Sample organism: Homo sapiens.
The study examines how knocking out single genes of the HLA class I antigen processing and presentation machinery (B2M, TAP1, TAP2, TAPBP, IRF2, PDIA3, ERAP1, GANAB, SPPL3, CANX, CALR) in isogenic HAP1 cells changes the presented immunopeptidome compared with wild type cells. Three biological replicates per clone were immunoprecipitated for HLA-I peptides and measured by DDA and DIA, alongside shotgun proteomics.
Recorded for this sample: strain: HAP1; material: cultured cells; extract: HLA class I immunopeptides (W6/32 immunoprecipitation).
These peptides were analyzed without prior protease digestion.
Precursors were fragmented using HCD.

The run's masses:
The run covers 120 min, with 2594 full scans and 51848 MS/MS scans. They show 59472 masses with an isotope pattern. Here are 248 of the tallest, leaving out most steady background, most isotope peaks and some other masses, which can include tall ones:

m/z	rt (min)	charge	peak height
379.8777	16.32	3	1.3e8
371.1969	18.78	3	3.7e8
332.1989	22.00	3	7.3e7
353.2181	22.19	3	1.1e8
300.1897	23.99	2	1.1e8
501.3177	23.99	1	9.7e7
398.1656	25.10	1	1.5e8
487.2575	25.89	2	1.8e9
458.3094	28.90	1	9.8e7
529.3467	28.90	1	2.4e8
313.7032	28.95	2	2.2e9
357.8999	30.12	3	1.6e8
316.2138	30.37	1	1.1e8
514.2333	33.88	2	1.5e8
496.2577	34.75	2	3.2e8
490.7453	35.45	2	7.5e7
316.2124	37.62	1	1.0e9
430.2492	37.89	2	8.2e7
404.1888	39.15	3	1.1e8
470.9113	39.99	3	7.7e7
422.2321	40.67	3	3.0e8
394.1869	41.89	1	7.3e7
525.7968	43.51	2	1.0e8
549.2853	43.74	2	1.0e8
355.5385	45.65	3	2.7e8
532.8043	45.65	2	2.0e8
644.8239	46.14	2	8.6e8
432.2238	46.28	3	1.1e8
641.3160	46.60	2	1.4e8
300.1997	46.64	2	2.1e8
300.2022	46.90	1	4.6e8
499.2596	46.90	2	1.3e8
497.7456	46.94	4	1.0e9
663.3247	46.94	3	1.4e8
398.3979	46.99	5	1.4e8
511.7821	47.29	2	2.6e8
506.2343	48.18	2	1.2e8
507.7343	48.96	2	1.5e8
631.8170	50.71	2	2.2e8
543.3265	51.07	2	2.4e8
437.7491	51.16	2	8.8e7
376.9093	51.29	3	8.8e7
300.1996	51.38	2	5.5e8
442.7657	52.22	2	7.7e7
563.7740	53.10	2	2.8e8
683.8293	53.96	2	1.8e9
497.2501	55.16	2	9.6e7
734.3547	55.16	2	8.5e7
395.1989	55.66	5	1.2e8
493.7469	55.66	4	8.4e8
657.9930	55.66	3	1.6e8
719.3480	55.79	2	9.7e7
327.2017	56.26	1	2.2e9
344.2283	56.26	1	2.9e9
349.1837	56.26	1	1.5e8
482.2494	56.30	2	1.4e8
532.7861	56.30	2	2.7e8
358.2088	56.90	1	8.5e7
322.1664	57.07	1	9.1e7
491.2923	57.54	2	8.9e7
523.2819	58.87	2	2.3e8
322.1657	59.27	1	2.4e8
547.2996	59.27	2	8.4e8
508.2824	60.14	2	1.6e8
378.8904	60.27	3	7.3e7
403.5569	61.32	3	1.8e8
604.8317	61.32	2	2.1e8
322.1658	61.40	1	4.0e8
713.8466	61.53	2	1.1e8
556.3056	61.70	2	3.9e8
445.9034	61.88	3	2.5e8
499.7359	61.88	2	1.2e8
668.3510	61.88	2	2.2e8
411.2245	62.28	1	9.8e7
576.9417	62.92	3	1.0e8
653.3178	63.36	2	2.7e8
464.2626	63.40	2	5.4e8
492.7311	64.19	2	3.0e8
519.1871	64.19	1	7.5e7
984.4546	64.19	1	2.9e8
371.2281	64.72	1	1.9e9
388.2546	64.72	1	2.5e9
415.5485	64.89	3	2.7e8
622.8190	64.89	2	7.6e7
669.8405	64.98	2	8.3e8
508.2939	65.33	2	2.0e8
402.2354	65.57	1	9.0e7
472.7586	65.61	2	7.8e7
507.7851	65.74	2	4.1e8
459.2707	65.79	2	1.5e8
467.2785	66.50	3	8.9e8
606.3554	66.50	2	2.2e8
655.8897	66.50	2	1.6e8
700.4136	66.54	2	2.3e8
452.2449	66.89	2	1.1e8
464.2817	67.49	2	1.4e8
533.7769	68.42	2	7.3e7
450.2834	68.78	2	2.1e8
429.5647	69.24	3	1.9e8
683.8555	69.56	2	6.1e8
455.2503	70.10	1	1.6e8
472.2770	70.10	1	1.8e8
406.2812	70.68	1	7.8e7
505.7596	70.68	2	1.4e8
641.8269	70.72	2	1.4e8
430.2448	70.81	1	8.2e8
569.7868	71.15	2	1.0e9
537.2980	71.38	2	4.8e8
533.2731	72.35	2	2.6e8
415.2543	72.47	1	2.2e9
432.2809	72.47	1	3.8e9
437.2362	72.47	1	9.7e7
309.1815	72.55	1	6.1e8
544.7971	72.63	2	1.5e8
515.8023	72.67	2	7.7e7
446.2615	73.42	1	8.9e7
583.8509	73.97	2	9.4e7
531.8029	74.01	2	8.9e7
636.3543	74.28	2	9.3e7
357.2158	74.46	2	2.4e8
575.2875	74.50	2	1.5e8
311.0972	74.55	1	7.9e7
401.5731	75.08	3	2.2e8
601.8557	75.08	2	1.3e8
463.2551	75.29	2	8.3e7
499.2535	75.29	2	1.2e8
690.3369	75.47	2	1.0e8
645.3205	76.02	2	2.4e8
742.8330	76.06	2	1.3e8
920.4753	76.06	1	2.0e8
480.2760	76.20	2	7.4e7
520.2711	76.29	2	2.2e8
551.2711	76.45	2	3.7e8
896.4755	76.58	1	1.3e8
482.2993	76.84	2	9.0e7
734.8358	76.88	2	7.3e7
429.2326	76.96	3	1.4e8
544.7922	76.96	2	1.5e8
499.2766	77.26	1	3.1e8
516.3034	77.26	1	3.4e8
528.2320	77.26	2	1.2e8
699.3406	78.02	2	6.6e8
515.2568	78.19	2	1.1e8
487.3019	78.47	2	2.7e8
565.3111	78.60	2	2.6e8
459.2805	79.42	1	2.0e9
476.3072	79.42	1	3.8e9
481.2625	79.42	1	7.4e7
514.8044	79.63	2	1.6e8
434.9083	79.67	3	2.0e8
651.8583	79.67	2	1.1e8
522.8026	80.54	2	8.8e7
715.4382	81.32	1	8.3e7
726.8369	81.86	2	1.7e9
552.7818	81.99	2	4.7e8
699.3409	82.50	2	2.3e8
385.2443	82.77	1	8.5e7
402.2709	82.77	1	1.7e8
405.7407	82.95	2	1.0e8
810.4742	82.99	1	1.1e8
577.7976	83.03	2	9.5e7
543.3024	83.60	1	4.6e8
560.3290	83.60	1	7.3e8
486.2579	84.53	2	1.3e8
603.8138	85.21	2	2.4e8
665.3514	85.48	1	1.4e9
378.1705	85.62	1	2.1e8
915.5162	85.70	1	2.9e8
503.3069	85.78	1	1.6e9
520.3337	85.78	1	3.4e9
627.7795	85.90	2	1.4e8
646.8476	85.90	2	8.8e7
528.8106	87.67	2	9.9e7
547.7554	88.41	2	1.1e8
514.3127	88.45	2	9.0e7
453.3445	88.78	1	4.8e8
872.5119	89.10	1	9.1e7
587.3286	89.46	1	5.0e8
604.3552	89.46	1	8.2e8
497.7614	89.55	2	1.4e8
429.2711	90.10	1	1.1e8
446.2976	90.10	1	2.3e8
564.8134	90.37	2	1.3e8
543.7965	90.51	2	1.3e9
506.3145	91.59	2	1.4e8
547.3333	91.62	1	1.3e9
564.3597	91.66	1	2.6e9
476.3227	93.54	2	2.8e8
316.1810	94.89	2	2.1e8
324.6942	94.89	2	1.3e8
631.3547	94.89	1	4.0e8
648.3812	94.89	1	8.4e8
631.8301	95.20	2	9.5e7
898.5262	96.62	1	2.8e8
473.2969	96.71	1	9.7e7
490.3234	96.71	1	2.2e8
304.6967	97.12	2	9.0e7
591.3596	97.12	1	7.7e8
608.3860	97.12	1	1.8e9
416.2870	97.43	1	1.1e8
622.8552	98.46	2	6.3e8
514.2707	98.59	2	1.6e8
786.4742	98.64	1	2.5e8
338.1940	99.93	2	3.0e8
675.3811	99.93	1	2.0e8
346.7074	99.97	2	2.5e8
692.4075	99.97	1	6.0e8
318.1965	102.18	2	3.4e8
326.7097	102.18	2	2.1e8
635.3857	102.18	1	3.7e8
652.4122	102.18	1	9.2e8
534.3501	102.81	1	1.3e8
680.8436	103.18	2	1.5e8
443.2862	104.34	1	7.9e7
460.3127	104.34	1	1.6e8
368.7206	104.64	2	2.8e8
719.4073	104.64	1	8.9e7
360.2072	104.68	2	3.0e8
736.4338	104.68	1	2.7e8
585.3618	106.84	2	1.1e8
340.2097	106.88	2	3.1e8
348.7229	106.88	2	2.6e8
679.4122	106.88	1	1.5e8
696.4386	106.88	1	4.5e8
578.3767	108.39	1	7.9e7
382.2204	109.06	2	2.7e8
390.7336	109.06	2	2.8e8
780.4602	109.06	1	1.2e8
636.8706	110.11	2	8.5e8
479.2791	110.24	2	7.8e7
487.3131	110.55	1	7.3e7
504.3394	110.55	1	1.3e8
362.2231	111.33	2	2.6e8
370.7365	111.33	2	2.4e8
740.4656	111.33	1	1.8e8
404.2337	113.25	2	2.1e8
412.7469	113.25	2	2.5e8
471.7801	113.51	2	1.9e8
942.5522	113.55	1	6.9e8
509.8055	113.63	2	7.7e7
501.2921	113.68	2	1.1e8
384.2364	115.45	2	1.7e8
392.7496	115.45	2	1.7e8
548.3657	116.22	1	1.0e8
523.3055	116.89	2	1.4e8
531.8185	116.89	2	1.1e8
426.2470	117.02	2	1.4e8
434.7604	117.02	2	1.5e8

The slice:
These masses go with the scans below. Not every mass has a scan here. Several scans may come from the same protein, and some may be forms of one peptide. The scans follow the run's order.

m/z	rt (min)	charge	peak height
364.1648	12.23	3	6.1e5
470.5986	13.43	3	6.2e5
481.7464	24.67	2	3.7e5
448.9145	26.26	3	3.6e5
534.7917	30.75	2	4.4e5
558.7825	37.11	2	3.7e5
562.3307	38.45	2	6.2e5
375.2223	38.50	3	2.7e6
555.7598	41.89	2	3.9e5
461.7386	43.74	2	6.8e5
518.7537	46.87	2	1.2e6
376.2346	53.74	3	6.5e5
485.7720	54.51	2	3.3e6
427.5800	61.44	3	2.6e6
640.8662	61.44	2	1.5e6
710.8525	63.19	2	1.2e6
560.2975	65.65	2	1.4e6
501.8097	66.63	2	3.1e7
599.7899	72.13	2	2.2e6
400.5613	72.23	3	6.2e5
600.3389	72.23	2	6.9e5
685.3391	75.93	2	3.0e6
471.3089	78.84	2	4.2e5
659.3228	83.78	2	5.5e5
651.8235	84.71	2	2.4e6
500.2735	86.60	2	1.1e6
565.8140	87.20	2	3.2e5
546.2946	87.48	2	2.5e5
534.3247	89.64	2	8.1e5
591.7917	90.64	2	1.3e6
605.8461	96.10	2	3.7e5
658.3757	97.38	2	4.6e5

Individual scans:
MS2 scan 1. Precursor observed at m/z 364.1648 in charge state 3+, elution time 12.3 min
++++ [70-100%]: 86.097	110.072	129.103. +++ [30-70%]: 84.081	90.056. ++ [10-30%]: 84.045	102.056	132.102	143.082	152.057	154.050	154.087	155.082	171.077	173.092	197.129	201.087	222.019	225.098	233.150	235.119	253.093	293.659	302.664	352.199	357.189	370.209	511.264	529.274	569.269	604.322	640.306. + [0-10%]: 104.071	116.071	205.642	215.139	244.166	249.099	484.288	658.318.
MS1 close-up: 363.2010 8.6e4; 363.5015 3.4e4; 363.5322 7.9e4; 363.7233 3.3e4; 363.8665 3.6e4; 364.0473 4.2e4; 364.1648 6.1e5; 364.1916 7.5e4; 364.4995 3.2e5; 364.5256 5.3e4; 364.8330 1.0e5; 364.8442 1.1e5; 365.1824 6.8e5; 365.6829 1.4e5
Annotated peaks: y1 132.102; y2 233.150; y3 370.209; y5 604.322; y5^2+ 302.664; y2-H2O 215.139; y3-H2O 352.199; y5-H2O^2+ 293.659; b2-CH4SO 171.077; imm L/I 86.097; imm H 110.072
Best match: SM(ox)DHPHHTL
ID confidence: 0.99

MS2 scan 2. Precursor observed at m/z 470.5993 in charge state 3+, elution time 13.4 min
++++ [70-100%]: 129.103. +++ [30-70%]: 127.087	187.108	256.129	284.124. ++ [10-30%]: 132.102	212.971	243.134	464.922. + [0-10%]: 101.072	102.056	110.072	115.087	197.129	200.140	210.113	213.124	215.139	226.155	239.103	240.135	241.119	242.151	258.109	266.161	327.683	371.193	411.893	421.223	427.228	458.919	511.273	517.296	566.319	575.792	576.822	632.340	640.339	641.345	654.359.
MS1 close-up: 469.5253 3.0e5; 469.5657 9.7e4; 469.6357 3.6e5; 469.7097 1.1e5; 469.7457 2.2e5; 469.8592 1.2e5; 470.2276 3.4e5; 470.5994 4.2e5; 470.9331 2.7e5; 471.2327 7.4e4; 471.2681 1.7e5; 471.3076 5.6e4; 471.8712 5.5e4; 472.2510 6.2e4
Annotated peaks: y1 132.102; y4 517.296; y5 654.359; y5^2+ 327.683; y9^2+ 576.822; y10^2+ 641.345; y2-H2O 243.134; y3-H2O 371.193; y8-H2O^2+ 511.273; y10-H2O^2+ 632.340; b2-H2O 240.135; b2-NH3 241.119; b9-H2O^2+ 566.319; precursor-NH3^3+ 464.922; imm Q 101.072; imm E 102.056; imm H 110.072
Best match: KELQEKHKQEL
ID confidence: 0.99

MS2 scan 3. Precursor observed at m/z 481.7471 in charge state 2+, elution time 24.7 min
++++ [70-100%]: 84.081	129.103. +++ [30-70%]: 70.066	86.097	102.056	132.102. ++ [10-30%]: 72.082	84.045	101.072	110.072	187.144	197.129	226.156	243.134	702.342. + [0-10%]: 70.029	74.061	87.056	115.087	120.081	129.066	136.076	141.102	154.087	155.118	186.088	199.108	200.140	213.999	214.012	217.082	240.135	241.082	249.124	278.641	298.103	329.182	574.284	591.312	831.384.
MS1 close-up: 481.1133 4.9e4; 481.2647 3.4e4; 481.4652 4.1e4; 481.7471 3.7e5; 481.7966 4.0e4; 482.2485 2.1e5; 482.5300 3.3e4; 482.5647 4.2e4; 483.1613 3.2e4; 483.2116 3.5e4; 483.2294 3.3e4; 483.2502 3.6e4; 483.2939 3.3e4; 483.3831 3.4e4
Annotated peaks: y1 132.102; b3 329.182; b6 574.284; b7 702.342; b8 831.384; y2-H2O 243.134; b2-H2O 240.135; b6-H2O^2+ 278.641; imm T 74.061; imm E-H2O 84.045; imm K-NH3 84.081; imm L/I 86.097; imm Q 101.072; imm E 102.056
Best match: KEASTGQEL
ID confidence: 0.95
Not ruled out: KEALMEEI, 0.05
Another sequence also explains some of the peaks.

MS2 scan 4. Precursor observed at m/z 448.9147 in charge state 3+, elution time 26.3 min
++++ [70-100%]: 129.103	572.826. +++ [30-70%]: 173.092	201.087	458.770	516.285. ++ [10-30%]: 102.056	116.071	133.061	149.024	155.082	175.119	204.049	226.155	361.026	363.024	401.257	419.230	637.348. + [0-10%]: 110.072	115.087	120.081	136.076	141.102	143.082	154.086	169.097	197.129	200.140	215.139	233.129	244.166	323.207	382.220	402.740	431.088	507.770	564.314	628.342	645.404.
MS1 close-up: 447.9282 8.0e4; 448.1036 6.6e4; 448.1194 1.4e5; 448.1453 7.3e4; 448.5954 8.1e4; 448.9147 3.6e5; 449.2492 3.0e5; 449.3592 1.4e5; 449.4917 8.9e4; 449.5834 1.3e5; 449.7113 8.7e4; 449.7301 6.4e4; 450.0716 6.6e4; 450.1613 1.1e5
Annotated peaks: y1 175.119; y5 645.404; y5^2+ 323.207; y6^2+ 401.257; y7^2+ 458.770; y8^2+ 516.285; y9^2+ 572.826; y9^3+ 382.220; y10^2+ 637.348; b2 201.087; y8-NH3^2+ 507.770; y9-NH3^2+ 564.314; y10-H2O^2+ 628.342; a2 173.092; int. LT-H2O 197.129; int. LT 215.139; imm E 102.056
Best match: AEIDDRKQLTR
ID confidence: 0.99

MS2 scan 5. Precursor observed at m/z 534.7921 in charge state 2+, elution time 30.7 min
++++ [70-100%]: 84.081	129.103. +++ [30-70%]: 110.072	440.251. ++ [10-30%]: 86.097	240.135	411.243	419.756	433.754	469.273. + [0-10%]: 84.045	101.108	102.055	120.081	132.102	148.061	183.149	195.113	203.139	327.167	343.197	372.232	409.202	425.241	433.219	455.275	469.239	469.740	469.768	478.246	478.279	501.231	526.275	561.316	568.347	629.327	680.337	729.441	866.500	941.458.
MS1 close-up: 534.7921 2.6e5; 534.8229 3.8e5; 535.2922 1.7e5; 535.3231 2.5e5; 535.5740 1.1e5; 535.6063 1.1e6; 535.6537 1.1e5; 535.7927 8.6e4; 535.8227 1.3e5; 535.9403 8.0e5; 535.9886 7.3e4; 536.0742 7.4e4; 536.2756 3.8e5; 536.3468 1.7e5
Annotated peaks: y1 132.102; y3 343.197; y4 440.251; y5 568.347; b4 501.231; b5 629.327; b8^2+ 469.239; b2-H2O 240.135; a1 101.108; precursor-NH3^2+ 526.275; imm E-H2O 84.045; imm K-NH3 84.081; imm L/I 86.097; imm E 102.055
Best match: KEQDKPPNL
ID confidence: 0.99

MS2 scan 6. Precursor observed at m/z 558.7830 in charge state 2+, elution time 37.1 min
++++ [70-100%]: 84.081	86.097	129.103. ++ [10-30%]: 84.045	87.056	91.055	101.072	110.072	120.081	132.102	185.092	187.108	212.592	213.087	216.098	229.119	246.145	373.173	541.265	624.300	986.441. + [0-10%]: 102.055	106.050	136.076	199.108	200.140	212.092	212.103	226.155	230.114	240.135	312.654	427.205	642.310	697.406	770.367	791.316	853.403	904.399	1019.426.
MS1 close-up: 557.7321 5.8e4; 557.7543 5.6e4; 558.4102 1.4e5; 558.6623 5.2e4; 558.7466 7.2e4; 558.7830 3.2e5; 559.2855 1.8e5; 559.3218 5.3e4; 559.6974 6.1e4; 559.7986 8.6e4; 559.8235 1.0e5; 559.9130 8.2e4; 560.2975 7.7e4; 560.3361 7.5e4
Annotated peaks: y1 132.102; y2 246.145; b3 373.173; b5 541.265; b6 642.310; b7 770.367; y2-NH3 229.119; b2-H2O 240.135; b6-H2O 624.300; b6-H2O^2+ 312.654; b8-H2O 853.403; b8-H2O^2+ 427.205; imm E-H2O 84.045; imm K-NH3 84.081; imm L/I 86.097; imm N 87.056; imm Q 101.072; imm E 102.055
Best match: KEDPATQTNL
ID confidence: 0.99

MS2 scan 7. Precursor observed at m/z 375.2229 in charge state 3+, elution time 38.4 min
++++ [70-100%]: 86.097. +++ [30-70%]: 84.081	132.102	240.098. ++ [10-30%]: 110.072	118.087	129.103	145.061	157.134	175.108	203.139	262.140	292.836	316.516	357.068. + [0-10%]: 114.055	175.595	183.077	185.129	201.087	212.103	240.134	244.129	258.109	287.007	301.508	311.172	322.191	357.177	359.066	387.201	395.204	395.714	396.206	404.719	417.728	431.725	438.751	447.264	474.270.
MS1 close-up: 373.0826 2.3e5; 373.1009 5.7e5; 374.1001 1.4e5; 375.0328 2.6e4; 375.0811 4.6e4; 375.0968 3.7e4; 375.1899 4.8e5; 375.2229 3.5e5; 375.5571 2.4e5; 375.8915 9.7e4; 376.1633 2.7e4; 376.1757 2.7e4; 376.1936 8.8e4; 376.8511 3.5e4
Annotated peaks: y1 132.102; y2 203.139; b3 395.204; b7^2+ 404.719; y2-H2O 185.129; b2-H2O 240.134; b7-H2O^2+ 395.714; b7-NH3^2+ 396.206; imm K-NH3 84.081; imm L/I 86.097; imm H 110.072
Best match: KEHVDKAIAL
ID confidence: 0.90

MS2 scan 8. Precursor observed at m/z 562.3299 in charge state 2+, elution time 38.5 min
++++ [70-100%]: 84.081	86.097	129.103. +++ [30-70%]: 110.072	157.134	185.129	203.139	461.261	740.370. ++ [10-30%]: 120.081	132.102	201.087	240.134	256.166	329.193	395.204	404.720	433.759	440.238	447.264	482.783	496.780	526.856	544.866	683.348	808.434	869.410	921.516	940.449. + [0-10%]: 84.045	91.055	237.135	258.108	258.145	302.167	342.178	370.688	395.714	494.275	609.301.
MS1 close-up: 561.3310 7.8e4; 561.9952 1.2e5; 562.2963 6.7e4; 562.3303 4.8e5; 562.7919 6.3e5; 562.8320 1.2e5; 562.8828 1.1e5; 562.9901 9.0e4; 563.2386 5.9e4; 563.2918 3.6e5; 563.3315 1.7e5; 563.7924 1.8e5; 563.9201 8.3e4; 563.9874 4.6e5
The same neutral mass as scan 7, at another charge and at about the same time. Recurring here: scan 7's b3, b7^2+, y1 and y2.
Annotated peaks: y1 132.102; y2 203.139; y8^2+ 433.759; b2 258.145; b3 395.204; b4 494.275; b5 609.301; b7 808.434; b7^2+ 404.720; b8 921.516; b8^2+ 461.261; b9^2+ 496.780; y2-H2O 185.129; b2-H2O 240.134; b7-H2O^2+ 395.714; int. AIA 256.166; imm E-H2O 84.045; imm K-NH3 84.081; imm L/I 86.097; imm H 110.072
Best match: KEHVDKAIAL
ID confidence: 0.99

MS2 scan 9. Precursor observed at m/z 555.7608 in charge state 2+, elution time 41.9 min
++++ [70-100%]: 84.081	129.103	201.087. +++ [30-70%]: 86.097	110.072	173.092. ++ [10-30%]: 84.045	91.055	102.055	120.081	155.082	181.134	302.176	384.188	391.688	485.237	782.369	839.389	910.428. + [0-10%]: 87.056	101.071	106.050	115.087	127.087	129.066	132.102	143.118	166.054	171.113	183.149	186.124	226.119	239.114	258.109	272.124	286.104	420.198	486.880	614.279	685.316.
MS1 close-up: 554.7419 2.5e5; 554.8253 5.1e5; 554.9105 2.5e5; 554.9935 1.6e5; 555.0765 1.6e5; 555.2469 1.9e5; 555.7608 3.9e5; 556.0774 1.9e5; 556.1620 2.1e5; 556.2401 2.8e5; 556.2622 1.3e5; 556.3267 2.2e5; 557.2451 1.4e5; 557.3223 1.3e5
Annotated peaks: y1 132.102; y3 384.188; y4 485.237; y5 614.279; y6 685.316; y7 782.369; y7^2+ 391.688; y8 839.389; y8^2+ 420.198; y9 910.428; b2 201.087; b3 272.124; a2 173.092; int. AG-CO 101.071; int. GP-CO 127.087; int. AG 129.066; int. GP 155.082; int. AGP 226.119; int. TH 239.114; int. EAG 258.109; imm E-H2O 84.045; imm L/I 86.097; imm E 102.055; imm H 110.072
Best match: AEAGPAETHDL
ID confidence: 0.99

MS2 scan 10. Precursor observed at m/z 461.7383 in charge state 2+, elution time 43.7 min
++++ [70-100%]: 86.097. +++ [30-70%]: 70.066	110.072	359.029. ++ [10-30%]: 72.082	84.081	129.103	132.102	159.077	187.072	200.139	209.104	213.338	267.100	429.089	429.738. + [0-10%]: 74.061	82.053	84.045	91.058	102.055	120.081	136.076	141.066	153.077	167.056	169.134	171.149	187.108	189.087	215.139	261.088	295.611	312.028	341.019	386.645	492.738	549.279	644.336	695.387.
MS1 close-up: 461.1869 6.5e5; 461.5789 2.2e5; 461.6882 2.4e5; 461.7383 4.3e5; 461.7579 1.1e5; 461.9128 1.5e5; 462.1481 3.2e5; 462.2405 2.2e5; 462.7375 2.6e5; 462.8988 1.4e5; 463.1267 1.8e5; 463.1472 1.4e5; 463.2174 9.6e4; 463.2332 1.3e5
Annotated peaks: y1 132.102; b2 187.072; b6 644.336; y2-CH4SO 215.139; a2 159.077; precursor-CH4SO^2+ 429.738; imm T 74.061; imm E-H2O 84.045; imm L/I 86.097; imm E 102.055
Best match: GELRTSM(ox)L
ID confidence: 0.40
Not ruled out: other, 0.60

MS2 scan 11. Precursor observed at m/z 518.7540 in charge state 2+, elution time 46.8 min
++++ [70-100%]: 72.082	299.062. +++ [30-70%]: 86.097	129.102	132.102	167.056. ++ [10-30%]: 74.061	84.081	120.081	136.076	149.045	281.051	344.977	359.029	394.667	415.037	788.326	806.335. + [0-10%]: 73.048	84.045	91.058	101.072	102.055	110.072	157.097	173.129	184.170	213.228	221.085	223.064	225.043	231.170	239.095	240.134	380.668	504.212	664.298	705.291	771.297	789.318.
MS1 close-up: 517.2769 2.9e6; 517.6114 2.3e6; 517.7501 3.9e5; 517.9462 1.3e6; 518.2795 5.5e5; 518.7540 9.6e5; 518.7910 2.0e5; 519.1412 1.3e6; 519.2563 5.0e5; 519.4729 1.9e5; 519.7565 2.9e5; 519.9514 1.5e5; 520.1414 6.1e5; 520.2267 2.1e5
Annotated peaks: y1 132.102; y2 231.170; b4 504.212; b6 705.291; b7 806.335; b2-H2O 240.134; b7-H2O 788.326; b7-H2O^2+ 394.667; imm V 72.082; imm T 74.061; imm E-H2O 84.045; imm K-NH3 84.081; imm L/I 86.097; imm E 102.055
Best match: KEMDSNTVI
ID confidence: 0.99

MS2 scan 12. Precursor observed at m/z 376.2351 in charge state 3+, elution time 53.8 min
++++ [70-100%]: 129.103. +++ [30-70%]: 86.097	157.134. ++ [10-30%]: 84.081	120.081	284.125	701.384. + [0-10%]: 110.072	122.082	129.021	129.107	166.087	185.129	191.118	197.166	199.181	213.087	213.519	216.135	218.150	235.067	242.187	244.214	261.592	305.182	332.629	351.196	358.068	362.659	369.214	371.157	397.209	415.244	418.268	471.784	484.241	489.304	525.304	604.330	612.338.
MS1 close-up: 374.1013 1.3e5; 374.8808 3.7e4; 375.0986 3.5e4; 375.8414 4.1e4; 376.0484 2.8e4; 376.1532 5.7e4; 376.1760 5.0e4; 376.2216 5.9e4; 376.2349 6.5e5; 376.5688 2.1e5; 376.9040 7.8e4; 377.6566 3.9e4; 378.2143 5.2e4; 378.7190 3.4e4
Annotated peaks: y2 218.150; y3 305.182; y4 418.268; y5 489.304; y6 604.330; y7 701.384; y7^2+ 351.196; y8^2+ 415.244; y9^2+ 471.784; b2 185.129; a2 157.134; int. PD 213.087; int. SK 216.135; int. IK 242.187; int. PDA 284.125; int. PDAI 397.209; int. PDAIS 484.241; int. PDAISK 612.338; imm K-NH3 84.081; imm L/I 86.097
Best match: ALIKPDAISKA
ID confidence: 0.99

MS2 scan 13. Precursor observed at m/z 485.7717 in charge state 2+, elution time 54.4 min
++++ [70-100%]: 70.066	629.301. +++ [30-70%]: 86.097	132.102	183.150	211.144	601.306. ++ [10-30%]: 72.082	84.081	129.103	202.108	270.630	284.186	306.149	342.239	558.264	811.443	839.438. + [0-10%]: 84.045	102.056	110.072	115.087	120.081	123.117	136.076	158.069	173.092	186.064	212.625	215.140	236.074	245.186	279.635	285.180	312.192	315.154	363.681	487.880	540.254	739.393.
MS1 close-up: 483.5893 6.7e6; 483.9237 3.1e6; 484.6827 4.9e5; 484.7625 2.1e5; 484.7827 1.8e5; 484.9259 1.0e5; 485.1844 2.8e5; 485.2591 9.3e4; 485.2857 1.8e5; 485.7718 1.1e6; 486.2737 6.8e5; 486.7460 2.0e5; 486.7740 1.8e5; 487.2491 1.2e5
Annotated peaks: y1 132.102; y2 245.186; y3 342.239; b5 558.264; b5^2+ 279.635; b6 629.301; b6^2+ 315.154; b7^2+ 363.681; b8 839.438; b5-H2O 540.254; b5-H2O^2+ 270.630; b6-H2O^2+ 306.149; a6 601.306; a8 811.443; int. PL-CO 183.150; int. PL 211.144; imm P 70.066; imm E-H2O 84.045; imm L/I 86.097; imm E 102.056
Best match: REGQSAPLL
ID confidence: 0.99

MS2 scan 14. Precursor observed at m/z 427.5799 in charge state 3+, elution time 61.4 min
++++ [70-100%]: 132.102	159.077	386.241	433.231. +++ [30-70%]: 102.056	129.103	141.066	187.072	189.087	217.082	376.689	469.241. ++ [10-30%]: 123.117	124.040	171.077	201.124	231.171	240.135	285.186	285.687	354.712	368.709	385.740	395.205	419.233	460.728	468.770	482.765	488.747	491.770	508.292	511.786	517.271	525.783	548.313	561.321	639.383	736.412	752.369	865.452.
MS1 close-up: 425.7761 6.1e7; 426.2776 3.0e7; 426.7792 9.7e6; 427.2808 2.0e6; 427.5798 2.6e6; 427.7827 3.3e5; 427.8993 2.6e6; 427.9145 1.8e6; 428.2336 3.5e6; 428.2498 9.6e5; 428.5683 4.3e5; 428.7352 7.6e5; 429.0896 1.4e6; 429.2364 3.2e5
Annotated peaks: y1 132.102; y2 231.171; b8^2+ 469.241; b9^2+ 525.783; b2-H2O 240.135; b8-NH3^2+ 460.728; b9-NH3^2+ 517.271; imm E 102.056
Best match: KEQDKPPNLVL
ID confidence: 0.90

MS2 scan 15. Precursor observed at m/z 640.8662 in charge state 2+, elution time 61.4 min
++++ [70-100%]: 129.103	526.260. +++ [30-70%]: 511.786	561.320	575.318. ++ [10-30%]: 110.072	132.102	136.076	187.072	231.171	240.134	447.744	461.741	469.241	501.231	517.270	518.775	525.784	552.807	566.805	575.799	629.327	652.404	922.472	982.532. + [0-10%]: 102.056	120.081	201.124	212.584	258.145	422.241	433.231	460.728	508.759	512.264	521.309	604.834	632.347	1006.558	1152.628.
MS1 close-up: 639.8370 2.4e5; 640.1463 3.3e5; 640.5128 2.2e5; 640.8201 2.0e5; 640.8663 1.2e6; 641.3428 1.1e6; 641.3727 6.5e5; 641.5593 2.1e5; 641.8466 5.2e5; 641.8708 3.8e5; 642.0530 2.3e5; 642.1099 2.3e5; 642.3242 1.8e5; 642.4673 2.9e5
Same neutral mass as scan 14, in a different charge state and at about the same time. Shared peaks include that scan's b8^2+, b9^2+, y1 and y2.
Annotated peaks: y1 132.102; y2 231.171; y6 652.404; y10 1152.628; b2 258.145; b4 501.231; b5 629.327; b8^2+ 469.241; b9^2+ 525.784; b10^2+ 575.318; y9-NH3 1006.558; b2-H2O 240.134; b8-NH3^2+ 460.728; b9-NH3^2+ 517.270; b10-NH3^2+ 566.805; precursor-NH3^2+ 632.347; int. PPNL 422.241; int. PPNLV 521.309; imm E 102.056
Best match: KEQDKPPNLVL
ID confidence: 0.99

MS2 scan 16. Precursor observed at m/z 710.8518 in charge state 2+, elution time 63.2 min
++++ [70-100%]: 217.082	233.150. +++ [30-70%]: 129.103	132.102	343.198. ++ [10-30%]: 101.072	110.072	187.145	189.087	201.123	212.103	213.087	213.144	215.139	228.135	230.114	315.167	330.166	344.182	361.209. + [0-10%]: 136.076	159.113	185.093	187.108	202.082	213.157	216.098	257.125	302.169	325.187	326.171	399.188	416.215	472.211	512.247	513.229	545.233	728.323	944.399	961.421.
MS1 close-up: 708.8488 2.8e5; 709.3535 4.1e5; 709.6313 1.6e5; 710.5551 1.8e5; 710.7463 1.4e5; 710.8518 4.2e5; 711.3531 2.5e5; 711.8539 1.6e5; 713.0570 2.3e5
Annotated peaks: y1 132.102; y2 233.150; y3 361.209; b2 217.082; b3 330.166; b9 961.421; y2-H2O 215.139; y3-H2O 343.198; y3-NH3 344.182; b4-H2O 399.188; b5-H2O 513.229; b7-H2O 728.323; b9-NH3 944.399; a2 189.087; a3 302.169; int. SV-CO 159.113; int. SV 187.108; int. LS 201.123; int. SN 202.082; int. QT-H2O 212.103; int. SQ 216.098; int. VQ 228.135; int. QT 230.114; int. QQ 257.125; int. LSN 315.167; int. SVQT 416.215; imm Q 101.072
Best match: SELSNSQQSVQTL
ID confidence: 0.99

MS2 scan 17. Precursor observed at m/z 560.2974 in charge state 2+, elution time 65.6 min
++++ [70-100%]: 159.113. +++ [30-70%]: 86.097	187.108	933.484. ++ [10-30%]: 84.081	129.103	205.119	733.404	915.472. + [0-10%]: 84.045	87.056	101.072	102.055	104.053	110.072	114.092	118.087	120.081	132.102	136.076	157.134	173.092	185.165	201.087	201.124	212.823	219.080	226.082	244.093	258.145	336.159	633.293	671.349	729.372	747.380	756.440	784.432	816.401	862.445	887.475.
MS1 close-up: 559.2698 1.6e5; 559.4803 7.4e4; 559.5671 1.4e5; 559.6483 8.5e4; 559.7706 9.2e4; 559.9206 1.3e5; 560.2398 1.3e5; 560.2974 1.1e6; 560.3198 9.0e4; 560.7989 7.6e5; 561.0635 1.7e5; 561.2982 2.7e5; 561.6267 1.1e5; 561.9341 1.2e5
Annotated peaks: y1 118.087; y2 205.119; y3 336.159; y7 733.404; y8 862.445; y9 933.484; b2 187.108; b3 258.145; b7 671.349; b8 784.432; b9 915.472; a2 159.113; a8 756.440; a9 887.475; int. AE-CO 173.092; int. AE 201.087; int. MS 219.080; imm E-H2O 84.045; imm L/I 86.097; imm E 102.055; imm M 104.053
Best match: SVAEGRALMSV
ID confidence: 0.99

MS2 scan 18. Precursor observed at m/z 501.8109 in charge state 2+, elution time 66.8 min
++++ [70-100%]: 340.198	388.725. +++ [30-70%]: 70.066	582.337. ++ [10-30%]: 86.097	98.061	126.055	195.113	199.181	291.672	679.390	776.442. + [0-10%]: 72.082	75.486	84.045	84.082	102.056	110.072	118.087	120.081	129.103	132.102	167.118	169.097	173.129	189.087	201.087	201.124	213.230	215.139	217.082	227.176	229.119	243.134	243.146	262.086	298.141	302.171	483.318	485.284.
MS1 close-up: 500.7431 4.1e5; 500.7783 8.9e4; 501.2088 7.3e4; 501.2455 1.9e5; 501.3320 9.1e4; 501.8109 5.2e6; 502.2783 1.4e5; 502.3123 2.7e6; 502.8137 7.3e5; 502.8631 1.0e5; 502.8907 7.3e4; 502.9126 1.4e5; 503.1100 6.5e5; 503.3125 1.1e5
Annotated peaks: y5 485.284; y5^2+ 243.146; y6 582.337; y6^2+ 291.672; y7 679.390; y7^2+ 340.198; y8 776.442; y8^2+ 388.725; b2 227.176; a2 199.181; int. PP-CO 167.118; int. PP 195.113; imm P 70.066; imm V 72.082; imm L/I 86.097
Best match: LLPPPPRVGG
ID confidence: 0.90

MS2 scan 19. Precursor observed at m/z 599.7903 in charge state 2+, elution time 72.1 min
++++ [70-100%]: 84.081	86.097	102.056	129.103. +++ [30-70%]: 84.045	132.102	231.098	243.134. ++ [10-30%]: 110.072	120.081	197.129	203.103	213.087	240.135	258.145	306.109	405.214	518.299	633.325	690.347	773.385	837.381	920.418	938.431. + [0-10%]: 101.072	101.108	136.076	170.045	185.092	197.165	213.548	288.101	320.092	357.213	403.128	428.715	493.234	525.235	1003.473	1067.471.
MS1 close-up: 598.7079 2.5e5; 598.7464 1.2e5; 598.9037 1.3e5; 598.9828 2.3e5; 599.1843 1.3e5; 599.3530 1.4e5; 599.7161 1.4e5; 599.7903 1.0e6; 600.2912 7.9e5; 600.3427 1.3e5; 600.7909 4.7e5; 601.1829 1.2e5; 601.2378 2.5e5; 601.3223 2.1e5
Annotated peaks: y1 132.102; b2 258.145; b3 405.214; b4 518.299; b5 633.325; b6 690.347; b7 837.381; b8 938.431; b9 1067.471; y2-H2O 243.134; b2-H2O 240.135; b7-CH4SO 773.385; b8-H2O 920.418; b9-CH4SO 1003.473; b9-H2O^2+ 525.235; a1 101.108; int. TE-CO 203.103; int. TE-H2O 213.087; int. TE 231.098; int. DGM(ox) 320.092; imm E-H2O 84.045; imm K-NH3 84.081; imm L/I 86.097; imm E 102.056; imm F 120.081
Best match: KEFLDGM(ox)TEL
ID confidence: 0.99

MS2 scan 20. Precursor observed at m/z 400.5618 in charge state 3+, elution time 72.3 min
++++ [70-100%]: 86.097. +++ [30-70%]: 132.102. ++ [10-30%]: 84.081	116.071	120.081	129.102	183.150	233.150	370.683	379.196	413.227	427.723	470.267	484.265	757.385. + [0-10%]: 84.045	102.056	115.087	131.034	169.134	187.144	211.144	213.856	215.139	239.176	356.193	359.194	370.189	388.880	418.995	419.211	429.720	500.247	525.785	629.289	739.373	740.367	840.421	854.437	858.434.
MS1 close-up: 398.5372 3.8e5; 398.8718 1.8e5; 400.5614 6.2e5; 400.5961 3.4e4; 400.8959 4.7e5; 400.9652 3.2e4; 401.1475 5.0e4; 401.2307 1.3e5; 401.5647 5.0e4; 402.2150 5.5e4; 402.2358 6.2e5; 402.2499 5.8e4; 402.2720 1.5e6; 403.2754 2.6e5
Annotated peaks: y1 132.102; y2 233.150; b6 757.385; b6^2+ 379.196; b7 854.437; b7^2+ 427.723; b8^2+ 484.265; y2-H2O 215.139; b6-H2O 739.373; b6-H2O^2+ 370.189; b6-NH3^2+ 370.683; b7-NH3^2+ 419.211; b9-H2O^2+ 525.785; int. PL-CO 183.150; int. PL 211.144; int. DRID 500.247; imm E-H2O 84.045; imm K-NH3 84.081; imm L/I 86.097; imm E 102.056
Best match: KEDRIDPLTL
ID confidence: 0.90

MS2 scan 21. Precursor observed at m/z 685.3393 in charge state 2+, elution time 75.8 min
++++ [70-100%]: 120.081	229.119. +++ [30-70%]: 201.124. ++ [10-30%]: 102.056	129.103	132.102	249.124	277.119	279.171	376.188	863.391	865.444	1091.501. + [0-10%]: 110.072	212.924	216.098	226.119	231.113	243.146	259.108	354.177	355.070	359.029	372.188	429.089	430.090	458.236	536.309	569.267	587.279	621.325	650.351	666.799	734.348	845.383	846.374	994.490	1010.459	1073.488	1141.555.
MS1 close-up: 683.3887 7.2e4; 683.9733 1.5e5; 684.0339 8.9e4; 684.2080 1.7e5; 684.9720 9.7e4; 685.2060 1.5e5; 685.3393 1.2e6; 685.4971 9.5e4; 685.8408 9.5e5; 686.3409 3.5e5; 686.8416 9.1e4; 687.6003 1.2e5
Annotated peaks: y1 132.102; y2 279.171; y4 536.309; y5 650.351; y7 865.444; y8 994.490; y9 1141.555; b2 229.119; b3 376.188; b9 1091.501; b9-H2O 1073.488; a2 201.124; int. SQ 216.098; int. NK 243.146; int. EF-CO 249.124; int. EF-H2O 259.108; int. EF 277.119; int. NKE-H2O 354.177; int. NKE 372.188; int. SQNK 458.236; imm E 102.056; imm F 120.081
Best match: VEFESQNKEFL
ID confidence: 0.99

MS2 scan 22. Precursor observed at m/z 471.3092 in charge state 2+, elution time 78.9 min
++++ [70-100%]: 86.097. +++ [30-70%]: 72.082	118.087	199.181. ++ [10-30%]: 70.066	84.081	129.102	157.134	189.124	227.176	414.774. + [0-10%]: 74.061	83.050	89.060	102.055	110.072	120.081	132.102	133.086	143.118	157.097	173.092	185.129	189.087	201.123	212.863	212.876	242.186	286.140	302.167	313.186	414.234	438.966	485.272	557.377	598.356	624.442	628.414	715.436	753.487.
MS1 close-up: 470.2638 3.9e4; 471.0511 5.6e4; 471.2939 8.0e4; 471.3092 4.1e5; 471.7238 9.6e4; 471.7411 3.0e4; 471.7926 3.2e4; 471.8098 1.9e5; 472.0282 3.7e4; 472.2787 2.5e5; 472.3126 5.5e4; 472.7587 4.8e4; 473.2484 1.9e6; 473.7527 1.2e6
Annotated peaks: y1 118.087; y2 189.124; y7 715.436; b2 227.176; b6 624.442; b7 753.487; a2 199.181; int. GV-CO 129.102; int. GV 157.097; int. LK 242.186; int. GVE 286.140; int. KGVE 414.234; imm V 72.082; imm K-NH3 84.081; imm L/I 86.097; imm E 102.055
Best match: LLLKGVEAV
ID confidence: 0.55
Not ruled out: other, 0.45

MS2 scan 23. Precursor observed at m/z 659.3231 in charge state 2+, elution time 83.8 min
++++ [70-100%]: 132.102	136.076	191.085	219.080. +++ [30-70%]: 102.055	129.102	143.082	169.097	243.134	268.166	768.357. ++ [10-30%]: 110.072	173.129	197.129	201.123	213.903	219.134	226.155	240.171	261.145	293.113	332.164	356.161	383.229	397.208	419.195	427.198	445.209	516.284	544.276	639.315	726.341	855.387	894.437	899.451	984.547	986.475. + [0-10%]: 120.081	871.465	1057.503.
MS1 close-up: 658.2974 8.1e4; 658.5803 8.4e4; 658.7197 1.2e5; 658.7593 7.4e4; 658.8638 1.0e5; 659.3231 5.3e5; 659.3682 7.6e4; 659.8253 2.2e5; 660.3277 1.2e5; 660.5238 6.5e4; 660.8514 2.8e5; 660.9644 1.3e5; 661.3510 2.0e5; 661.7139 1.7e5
Annotated peaks: y1 132.102; y2 261.145; y7 899.451; y8 986.475; b2 219.080; b3 332.164; b4 419.195; b8 894.437; b9 1057.503; y2-H2O 243.134; a2 191.085; int. LS-CO 173.129; int. LS 201.123; int. PK 226.155; int. YE 293.113; int. PKSYY 639.315; int. PKSYYE 768.357; imm E 102.055; imm Y 136.076
Best match: SMLSPKSYYEL
ID confidence: 0.90

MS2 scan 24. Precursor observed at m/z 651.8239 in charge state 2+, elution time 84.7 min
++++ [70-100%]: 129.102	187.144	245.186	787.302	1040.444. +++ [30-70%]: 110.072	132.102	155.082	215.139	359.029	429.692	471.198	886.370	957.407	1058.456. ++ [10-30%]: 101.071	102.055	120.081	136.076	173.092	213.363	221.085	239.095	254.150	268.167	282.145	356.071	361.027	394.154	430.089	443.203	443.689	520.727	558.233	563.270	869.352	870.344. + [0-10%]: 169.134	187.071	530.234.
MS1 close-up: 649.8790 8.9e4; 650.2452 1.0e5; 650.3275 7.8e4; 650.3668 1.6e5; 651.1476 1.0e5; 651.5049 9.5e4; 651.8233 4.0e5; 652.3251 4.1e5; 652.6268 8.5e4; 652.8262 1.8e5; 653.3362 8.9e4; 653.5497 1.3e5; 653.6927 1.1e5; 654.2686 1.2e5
Annotated peaks: y1 132.102; y2 245.186; b2 187.071; b4 471.198; b5 558.233; b7 787.302; b7^2+ 394.154; b8 886.370; b8^2+ 443.689; b9 957.407; b10 1058.456; b8-NH3 869.352; b10-H2O 1040.444; b10-H2O^2+ 520.727; a4 443.203; a5 530.234; int. AT-H2O 155.082; int. AT 173.092; int. TL-CO 187.144; int. TL 215.139; imm E 102.055; imm H 110.072; imm F 120.081
Best match: GEFHSNDVATLL
ID confidence: 0.99

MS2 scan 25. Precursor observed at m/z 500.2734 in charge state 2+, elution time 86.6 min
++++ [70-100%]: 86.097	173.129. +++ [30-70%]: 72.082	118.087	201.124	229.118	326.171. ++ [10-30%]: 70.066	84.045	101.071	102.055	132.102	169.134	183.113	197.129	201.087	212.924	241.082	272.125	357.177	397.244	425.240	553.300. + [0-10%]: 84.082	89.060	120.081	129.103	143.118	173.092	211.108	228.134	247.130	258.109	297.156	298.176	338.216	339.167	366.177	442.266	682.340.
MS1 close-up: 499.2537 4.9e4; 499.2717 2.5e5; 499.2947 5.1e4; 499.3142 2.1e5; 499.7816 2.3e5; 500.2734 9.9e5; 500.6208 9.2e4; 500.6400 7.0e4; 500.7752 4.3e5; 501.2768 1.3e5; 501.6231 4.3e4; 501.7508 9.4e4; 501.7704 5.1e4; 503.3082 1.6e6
Annotated peaks: y1 118.087; y2 247.130; b2 201.124; b3 298.176; b4 397.244; y2-H2O 229.118; y3-H2O 357.177; b2-H2O 183.113; a2 173.129; int. PV-CO 169.134; int. PV 197.129; int. VQ 228.134; int. QE 258.109; int. PVE 326.171; int. PVEV 425.240; int. PVEVQ 553.300; int. PVEVQE 682.340; imm P 70.066; imm V 72.082; imm E-H2O 84.045; imm L/I 86.097; imm Q 101.071; imm E 102.055
Best match: SLPVEVQEV
ID confidence: 0.85
Not ruled out: PVEVQEVSL, 0.10
Another sequence also explains some of the peaks.

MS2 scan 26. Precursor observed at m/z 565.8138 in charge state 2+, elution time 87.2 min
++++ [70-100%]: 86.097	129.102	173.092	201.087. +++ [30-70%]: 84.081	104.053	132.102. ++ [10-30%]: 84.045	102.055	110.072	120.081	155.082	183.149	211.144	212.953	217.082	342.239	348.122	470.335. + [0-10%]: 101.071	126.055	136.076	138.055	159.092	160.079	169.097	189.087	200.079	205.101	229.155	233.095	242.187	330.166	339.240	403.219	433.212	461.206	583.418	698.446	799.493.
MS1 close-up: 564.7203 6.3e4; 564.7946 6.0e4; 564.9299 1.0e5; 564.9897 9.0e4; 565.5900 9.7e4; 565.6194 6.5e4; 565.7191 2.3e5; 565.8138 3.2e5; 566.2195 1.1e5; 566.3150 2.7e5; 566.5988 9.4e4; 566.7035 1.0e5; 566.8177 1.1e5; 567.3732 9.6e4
Annotated peaks: y1 132.102; y3 342.239; y4 470.335; y5 583.418; y6 698.446; y7 799.493; b2 201.087; a2 173.092; int. PI-CO 183.149; int. TD-CO 189.087; int. MT-CO 205.101; int. PI 211.144; int. TD 217.082; int. MT 233.095; int. IK 242.187; int. TDI 330.166; int. IKP 339.240; int. MTD 348.122; int. MTDI 461.206; imm E-H2O 84.045; imm K-NH3 84.081; imm L/I 86.097; imm E 102.055; imm M 104.053
Best match: AEMTDIKPIL
ID confidence: 0.99

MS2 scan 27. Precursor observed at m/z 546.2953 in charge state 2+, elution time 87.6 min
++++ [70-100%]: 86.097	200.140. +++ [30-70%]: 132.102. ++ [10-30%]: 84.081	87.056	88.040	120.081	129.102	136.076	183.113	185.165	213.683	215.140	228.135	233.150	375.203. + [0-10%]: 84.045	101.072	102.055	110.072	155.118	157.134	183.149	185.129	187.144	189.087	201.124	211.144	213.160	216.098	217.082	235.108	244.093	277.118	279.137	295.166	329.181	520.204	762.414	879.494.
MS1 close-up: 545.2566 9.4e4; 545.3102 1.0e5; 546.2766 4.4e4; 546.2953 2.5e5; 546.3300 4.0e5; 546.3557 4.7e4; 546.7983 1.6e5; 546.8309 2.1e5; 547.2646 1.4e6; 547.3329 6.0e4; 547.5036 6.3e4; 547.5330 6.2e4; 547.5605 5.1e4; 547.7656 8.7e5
Annotated peaks: y1 132.102; y2 279.137; b2 201.124; y2-CH4SO 215.140; b2-H2O 183.113; imm L/I 86.097; imm N 87.056
Best match: SLLNNGLTM(ox)L
ID confidence: 0.60
Not ruled out: other, 0.40

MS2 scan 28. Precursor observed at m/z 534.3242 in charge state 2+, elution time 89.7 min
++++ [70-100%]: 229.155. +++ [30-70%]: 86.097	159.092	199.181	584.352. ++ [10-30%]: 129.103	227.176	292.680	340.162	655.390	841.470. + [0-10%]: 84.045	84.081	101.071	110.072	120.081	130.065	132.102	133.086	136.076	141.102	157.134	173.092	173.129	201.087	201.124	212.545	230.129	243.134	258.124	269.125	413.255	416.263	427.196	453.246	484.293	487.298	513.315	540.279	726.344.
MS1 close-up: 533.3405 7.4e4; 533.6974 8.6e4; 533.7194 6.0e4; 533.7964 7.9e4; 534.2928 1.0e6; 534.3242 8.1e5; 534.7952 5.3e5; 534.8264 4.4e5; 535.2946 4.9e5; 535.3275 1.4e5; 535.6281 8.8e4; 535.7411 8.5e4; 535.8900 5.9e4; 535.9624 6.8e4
Annotated peaks: y4 416.263; y5 487.298; y6 584.352; y6^2+ 292.680; y7 655.390; y8 841.470; b2 227.176; b3 413.255; b4 484.293; a2 199.181; int. WA-CO 230.129; int. WA 258.124; imm L/I 86.097; imm W 159.092
Best match: LLWAPAAVRA
ID confidence: 0.95

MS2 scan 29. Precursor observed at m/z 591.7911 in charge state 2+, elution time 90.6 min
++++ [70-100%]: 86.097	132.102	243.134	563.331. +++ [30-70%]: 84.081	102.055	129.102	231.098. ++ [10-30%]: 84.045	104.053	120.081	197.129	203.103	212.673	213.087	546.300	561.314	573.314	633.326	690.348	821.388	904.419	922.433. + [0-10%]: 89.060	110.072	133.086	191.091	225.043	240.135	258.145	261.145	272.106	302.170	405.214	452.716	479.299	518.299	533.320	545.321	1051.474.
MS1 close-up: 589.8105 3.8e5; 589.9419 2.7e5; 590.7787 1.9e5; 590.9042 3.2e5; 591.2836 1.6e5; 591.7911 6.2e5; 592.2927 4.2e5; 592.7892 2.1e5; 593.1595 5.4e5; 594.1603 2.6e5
Against scan 19, this peptide measures about 16.00 Da lighter. Recurring here: that scan's b2, b3, b4, b5, b6 and y1. Moved by the same mass: scan 19's b7 to 821.388, b8 to 922.433, b9 to 1051.474.
Annotated peaks: y1 132.102; y2 261.145; b2 258.145; b3 405.214; b4 518.299; b5 633.326; b6 690.348; b7 821.388; b8 922.433; b9 1051.474; y2-H2O 243.134; b2-H2O 240.135; b8-H2O 904.419; b8-H2O^2+ 452.716; int. TE-CO 203.103; int. TE-H2O 213.087; int. TE 231.098; imm E-H2O 84.045; imm K-NH3 84.081; imm L/I 86.097; imm E 102.055; imm M 104.053; imm F 120.081
Best match: KEFLDGMTEL
ID confidence: 0.99

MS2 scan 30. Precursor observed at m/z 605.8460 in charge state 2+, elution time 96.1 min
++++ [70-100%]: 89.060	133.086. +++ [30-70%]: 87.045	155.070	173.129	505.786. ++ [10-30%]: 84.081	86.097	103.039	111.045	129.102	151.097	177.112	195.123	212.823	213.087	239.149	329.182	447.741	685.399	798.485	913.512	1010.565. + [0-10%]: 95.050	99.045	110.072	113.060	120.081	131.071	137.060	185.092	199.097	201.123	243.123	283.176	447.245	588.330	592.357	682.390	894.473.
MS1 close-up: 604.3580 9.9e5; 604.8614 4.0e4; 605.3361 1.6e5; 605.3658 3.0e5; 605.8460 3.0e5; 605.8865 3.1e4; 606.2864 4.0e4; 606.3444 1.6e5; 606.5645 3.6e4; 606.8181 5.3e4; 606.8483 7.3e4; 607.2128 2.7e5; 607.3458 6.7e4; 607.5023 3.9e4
Annotated peaks: y3 329.182; y6 685.399; y7 798.485; y8 913.512; y9 1010.565; y9^2+ 505.786; b2 201.123; a2 173.129; int. PDLSRL 682.390; imm L/I 86.097
Best match: SLPDLSRLPNV
ID confidence: 0.99

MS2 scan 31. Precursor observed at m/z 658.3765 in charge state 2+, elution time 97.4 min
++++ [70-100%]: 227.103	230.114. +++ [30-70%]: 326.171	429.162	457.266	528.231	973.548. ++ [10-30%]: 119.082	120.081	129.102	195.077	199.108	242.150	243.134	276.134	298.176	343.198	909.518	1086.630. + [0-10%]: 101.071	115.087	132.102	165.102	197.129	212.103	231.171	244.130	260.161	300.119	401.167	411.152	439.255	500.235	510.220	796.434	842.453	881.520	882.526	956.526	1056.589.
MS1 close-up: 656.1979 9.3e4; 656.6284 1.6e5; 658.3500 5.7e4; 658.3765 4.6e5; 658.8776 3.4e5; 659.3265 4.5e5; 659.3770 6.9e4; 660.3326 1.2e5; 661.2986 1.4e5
Annotated peaks: y1 132.102; y2 260.161; y8 973.548; y9 1086.630; b2 230.114; b3 343.198; b7 796.434; b8 909.518; b9 1056.589; y2-H2O 242.150; y2-NH3 243.134; y8-NH3 956.526; b2-H2O 212.103; b3-NH3 326.171; a8 881.520; int. PE-CO 199.108; int. PE 227.103; int. FQ 276.134; imm Q 101.071; imm F 120.081
Best match: TQLPERAIFQI
ID confidence: 0.99

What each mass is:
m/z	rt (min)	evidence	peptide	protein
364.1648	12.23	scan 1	SM(ox)DHPHHTL	ATM
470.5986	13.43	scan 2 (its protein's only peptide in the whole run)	KELQEKHKQEL	CCDC91 (rests on one peptide)
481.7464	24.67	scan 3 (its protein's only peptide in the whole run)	KEASTGQEL	ZNF561 (rests on one peptide)
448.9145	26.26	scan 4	AEIDDRKQLTR	RPRD1A
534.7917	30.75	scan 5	KEQDKPPNL	PPIL4
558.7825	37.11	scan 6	KEDPATQTNL	TMEM165
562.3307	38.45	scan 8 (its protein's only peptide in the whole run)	KEHVDKAIAL	RMDN3 (rests on one peptide)
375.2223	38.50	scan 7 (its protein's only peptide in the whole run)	KEHVDKAIAL	RMDN3 (rests on one peptide)
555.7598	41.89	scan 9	AEAGPAETHDL	NBEAL2
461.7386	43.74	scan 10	GELRTSM(ox)L (only a guess)	VPS35, if the peptide is right
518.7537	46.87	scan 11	KEMDSNTVI	FANCC
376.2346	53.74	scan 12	ALIKPDAISKA	NME7
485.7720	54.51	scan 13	REGQSAPLL	BBS1
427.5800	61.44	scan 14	KEQDKPPNLVL	PPIL4
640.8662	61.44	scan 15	KEQDKPPNLVL	PPIL4
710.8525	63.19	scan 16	SELSNSQQSVQTL	RPRD1A (or a close relative)
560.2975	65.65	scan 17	SVAEGRALMSV	DDX41
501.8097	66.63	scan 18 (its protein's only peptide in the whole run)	LLPPPPRVGG	ITGA5 (rests on one peptide)
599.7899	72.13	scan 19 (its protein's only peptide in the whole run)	KEFLDGM(ox)TEL	DCUN1D2 (rests on one peptide)
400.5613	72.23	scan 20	KEDRIDPLTL	BBS1
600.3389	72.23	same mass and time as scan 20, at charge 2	KEDRIDPLTL	BBS1
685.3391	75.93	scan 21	VEFESQNKEFL	ERCC6L
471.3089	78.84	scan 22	LLLKGVEAV (uncertain)	DDX41, if the peptide is right
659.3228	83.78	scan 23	SMLSPKSYYEL	VPS35
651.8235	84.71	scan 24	GEFHSNDVATLL	ARHGAP19
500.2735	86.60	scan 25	SLPVEVQEV	RPRD1A
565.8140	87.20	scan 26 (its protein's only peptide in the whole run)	AEMTDIKPIL	PITRM1 (rests on one peptide)
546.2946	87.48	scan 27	SLLNNGLTM(ox)L (uncertain)	-
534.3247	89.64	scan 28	LLWAPAAVRA	TMEM165
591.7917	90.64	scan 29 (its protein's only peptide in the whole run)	KEFLDGMTEL	DCUN1D2 (rests on one peptide)
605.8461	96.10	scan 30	SLPDLSRLPNV	RPRD1A
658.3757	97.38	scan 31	TQLPERAIFQI	ATM

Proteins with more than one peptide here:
- Scans 1 and 31: 2 peptides of Serine-protein kinase ATM (ATM, Q13315). These scans cover residues 2268-2278 and 2549-2557 of its 3056 residues.
- Scans 4, 16, 25 and 30: 4 peptides of Regulation of nuclear pre-mRNA domain-containing protein 1A (RPRD1A, Q96P16). These scans cover residues 14-26, 189-197, 232-242 and 285-295 of its 312 residues. 1 of the peptides could also come from a close relative.
- Scans 5, 14 and 15: 2 peptides of Peptidyl-prolyl cis-trans isomerase-like 4 (PPIL4, Q8WUA2). These scans cover residues 341-351 of its 492 residues.
- Scans 6 and 28: 2 peptides of Putative divalent cation/proton antiporter TMEM165 (TMEM165, Q9HC07). These scans cover residues 24-33 and 82-91 of its 324 residues.
- Scans 13 and 20: 2 peptides of BBSome complex member BBS1 (BBS1, Q8NFJ9). These scans cover residues 143-152 and 570-578 of its 593 residues.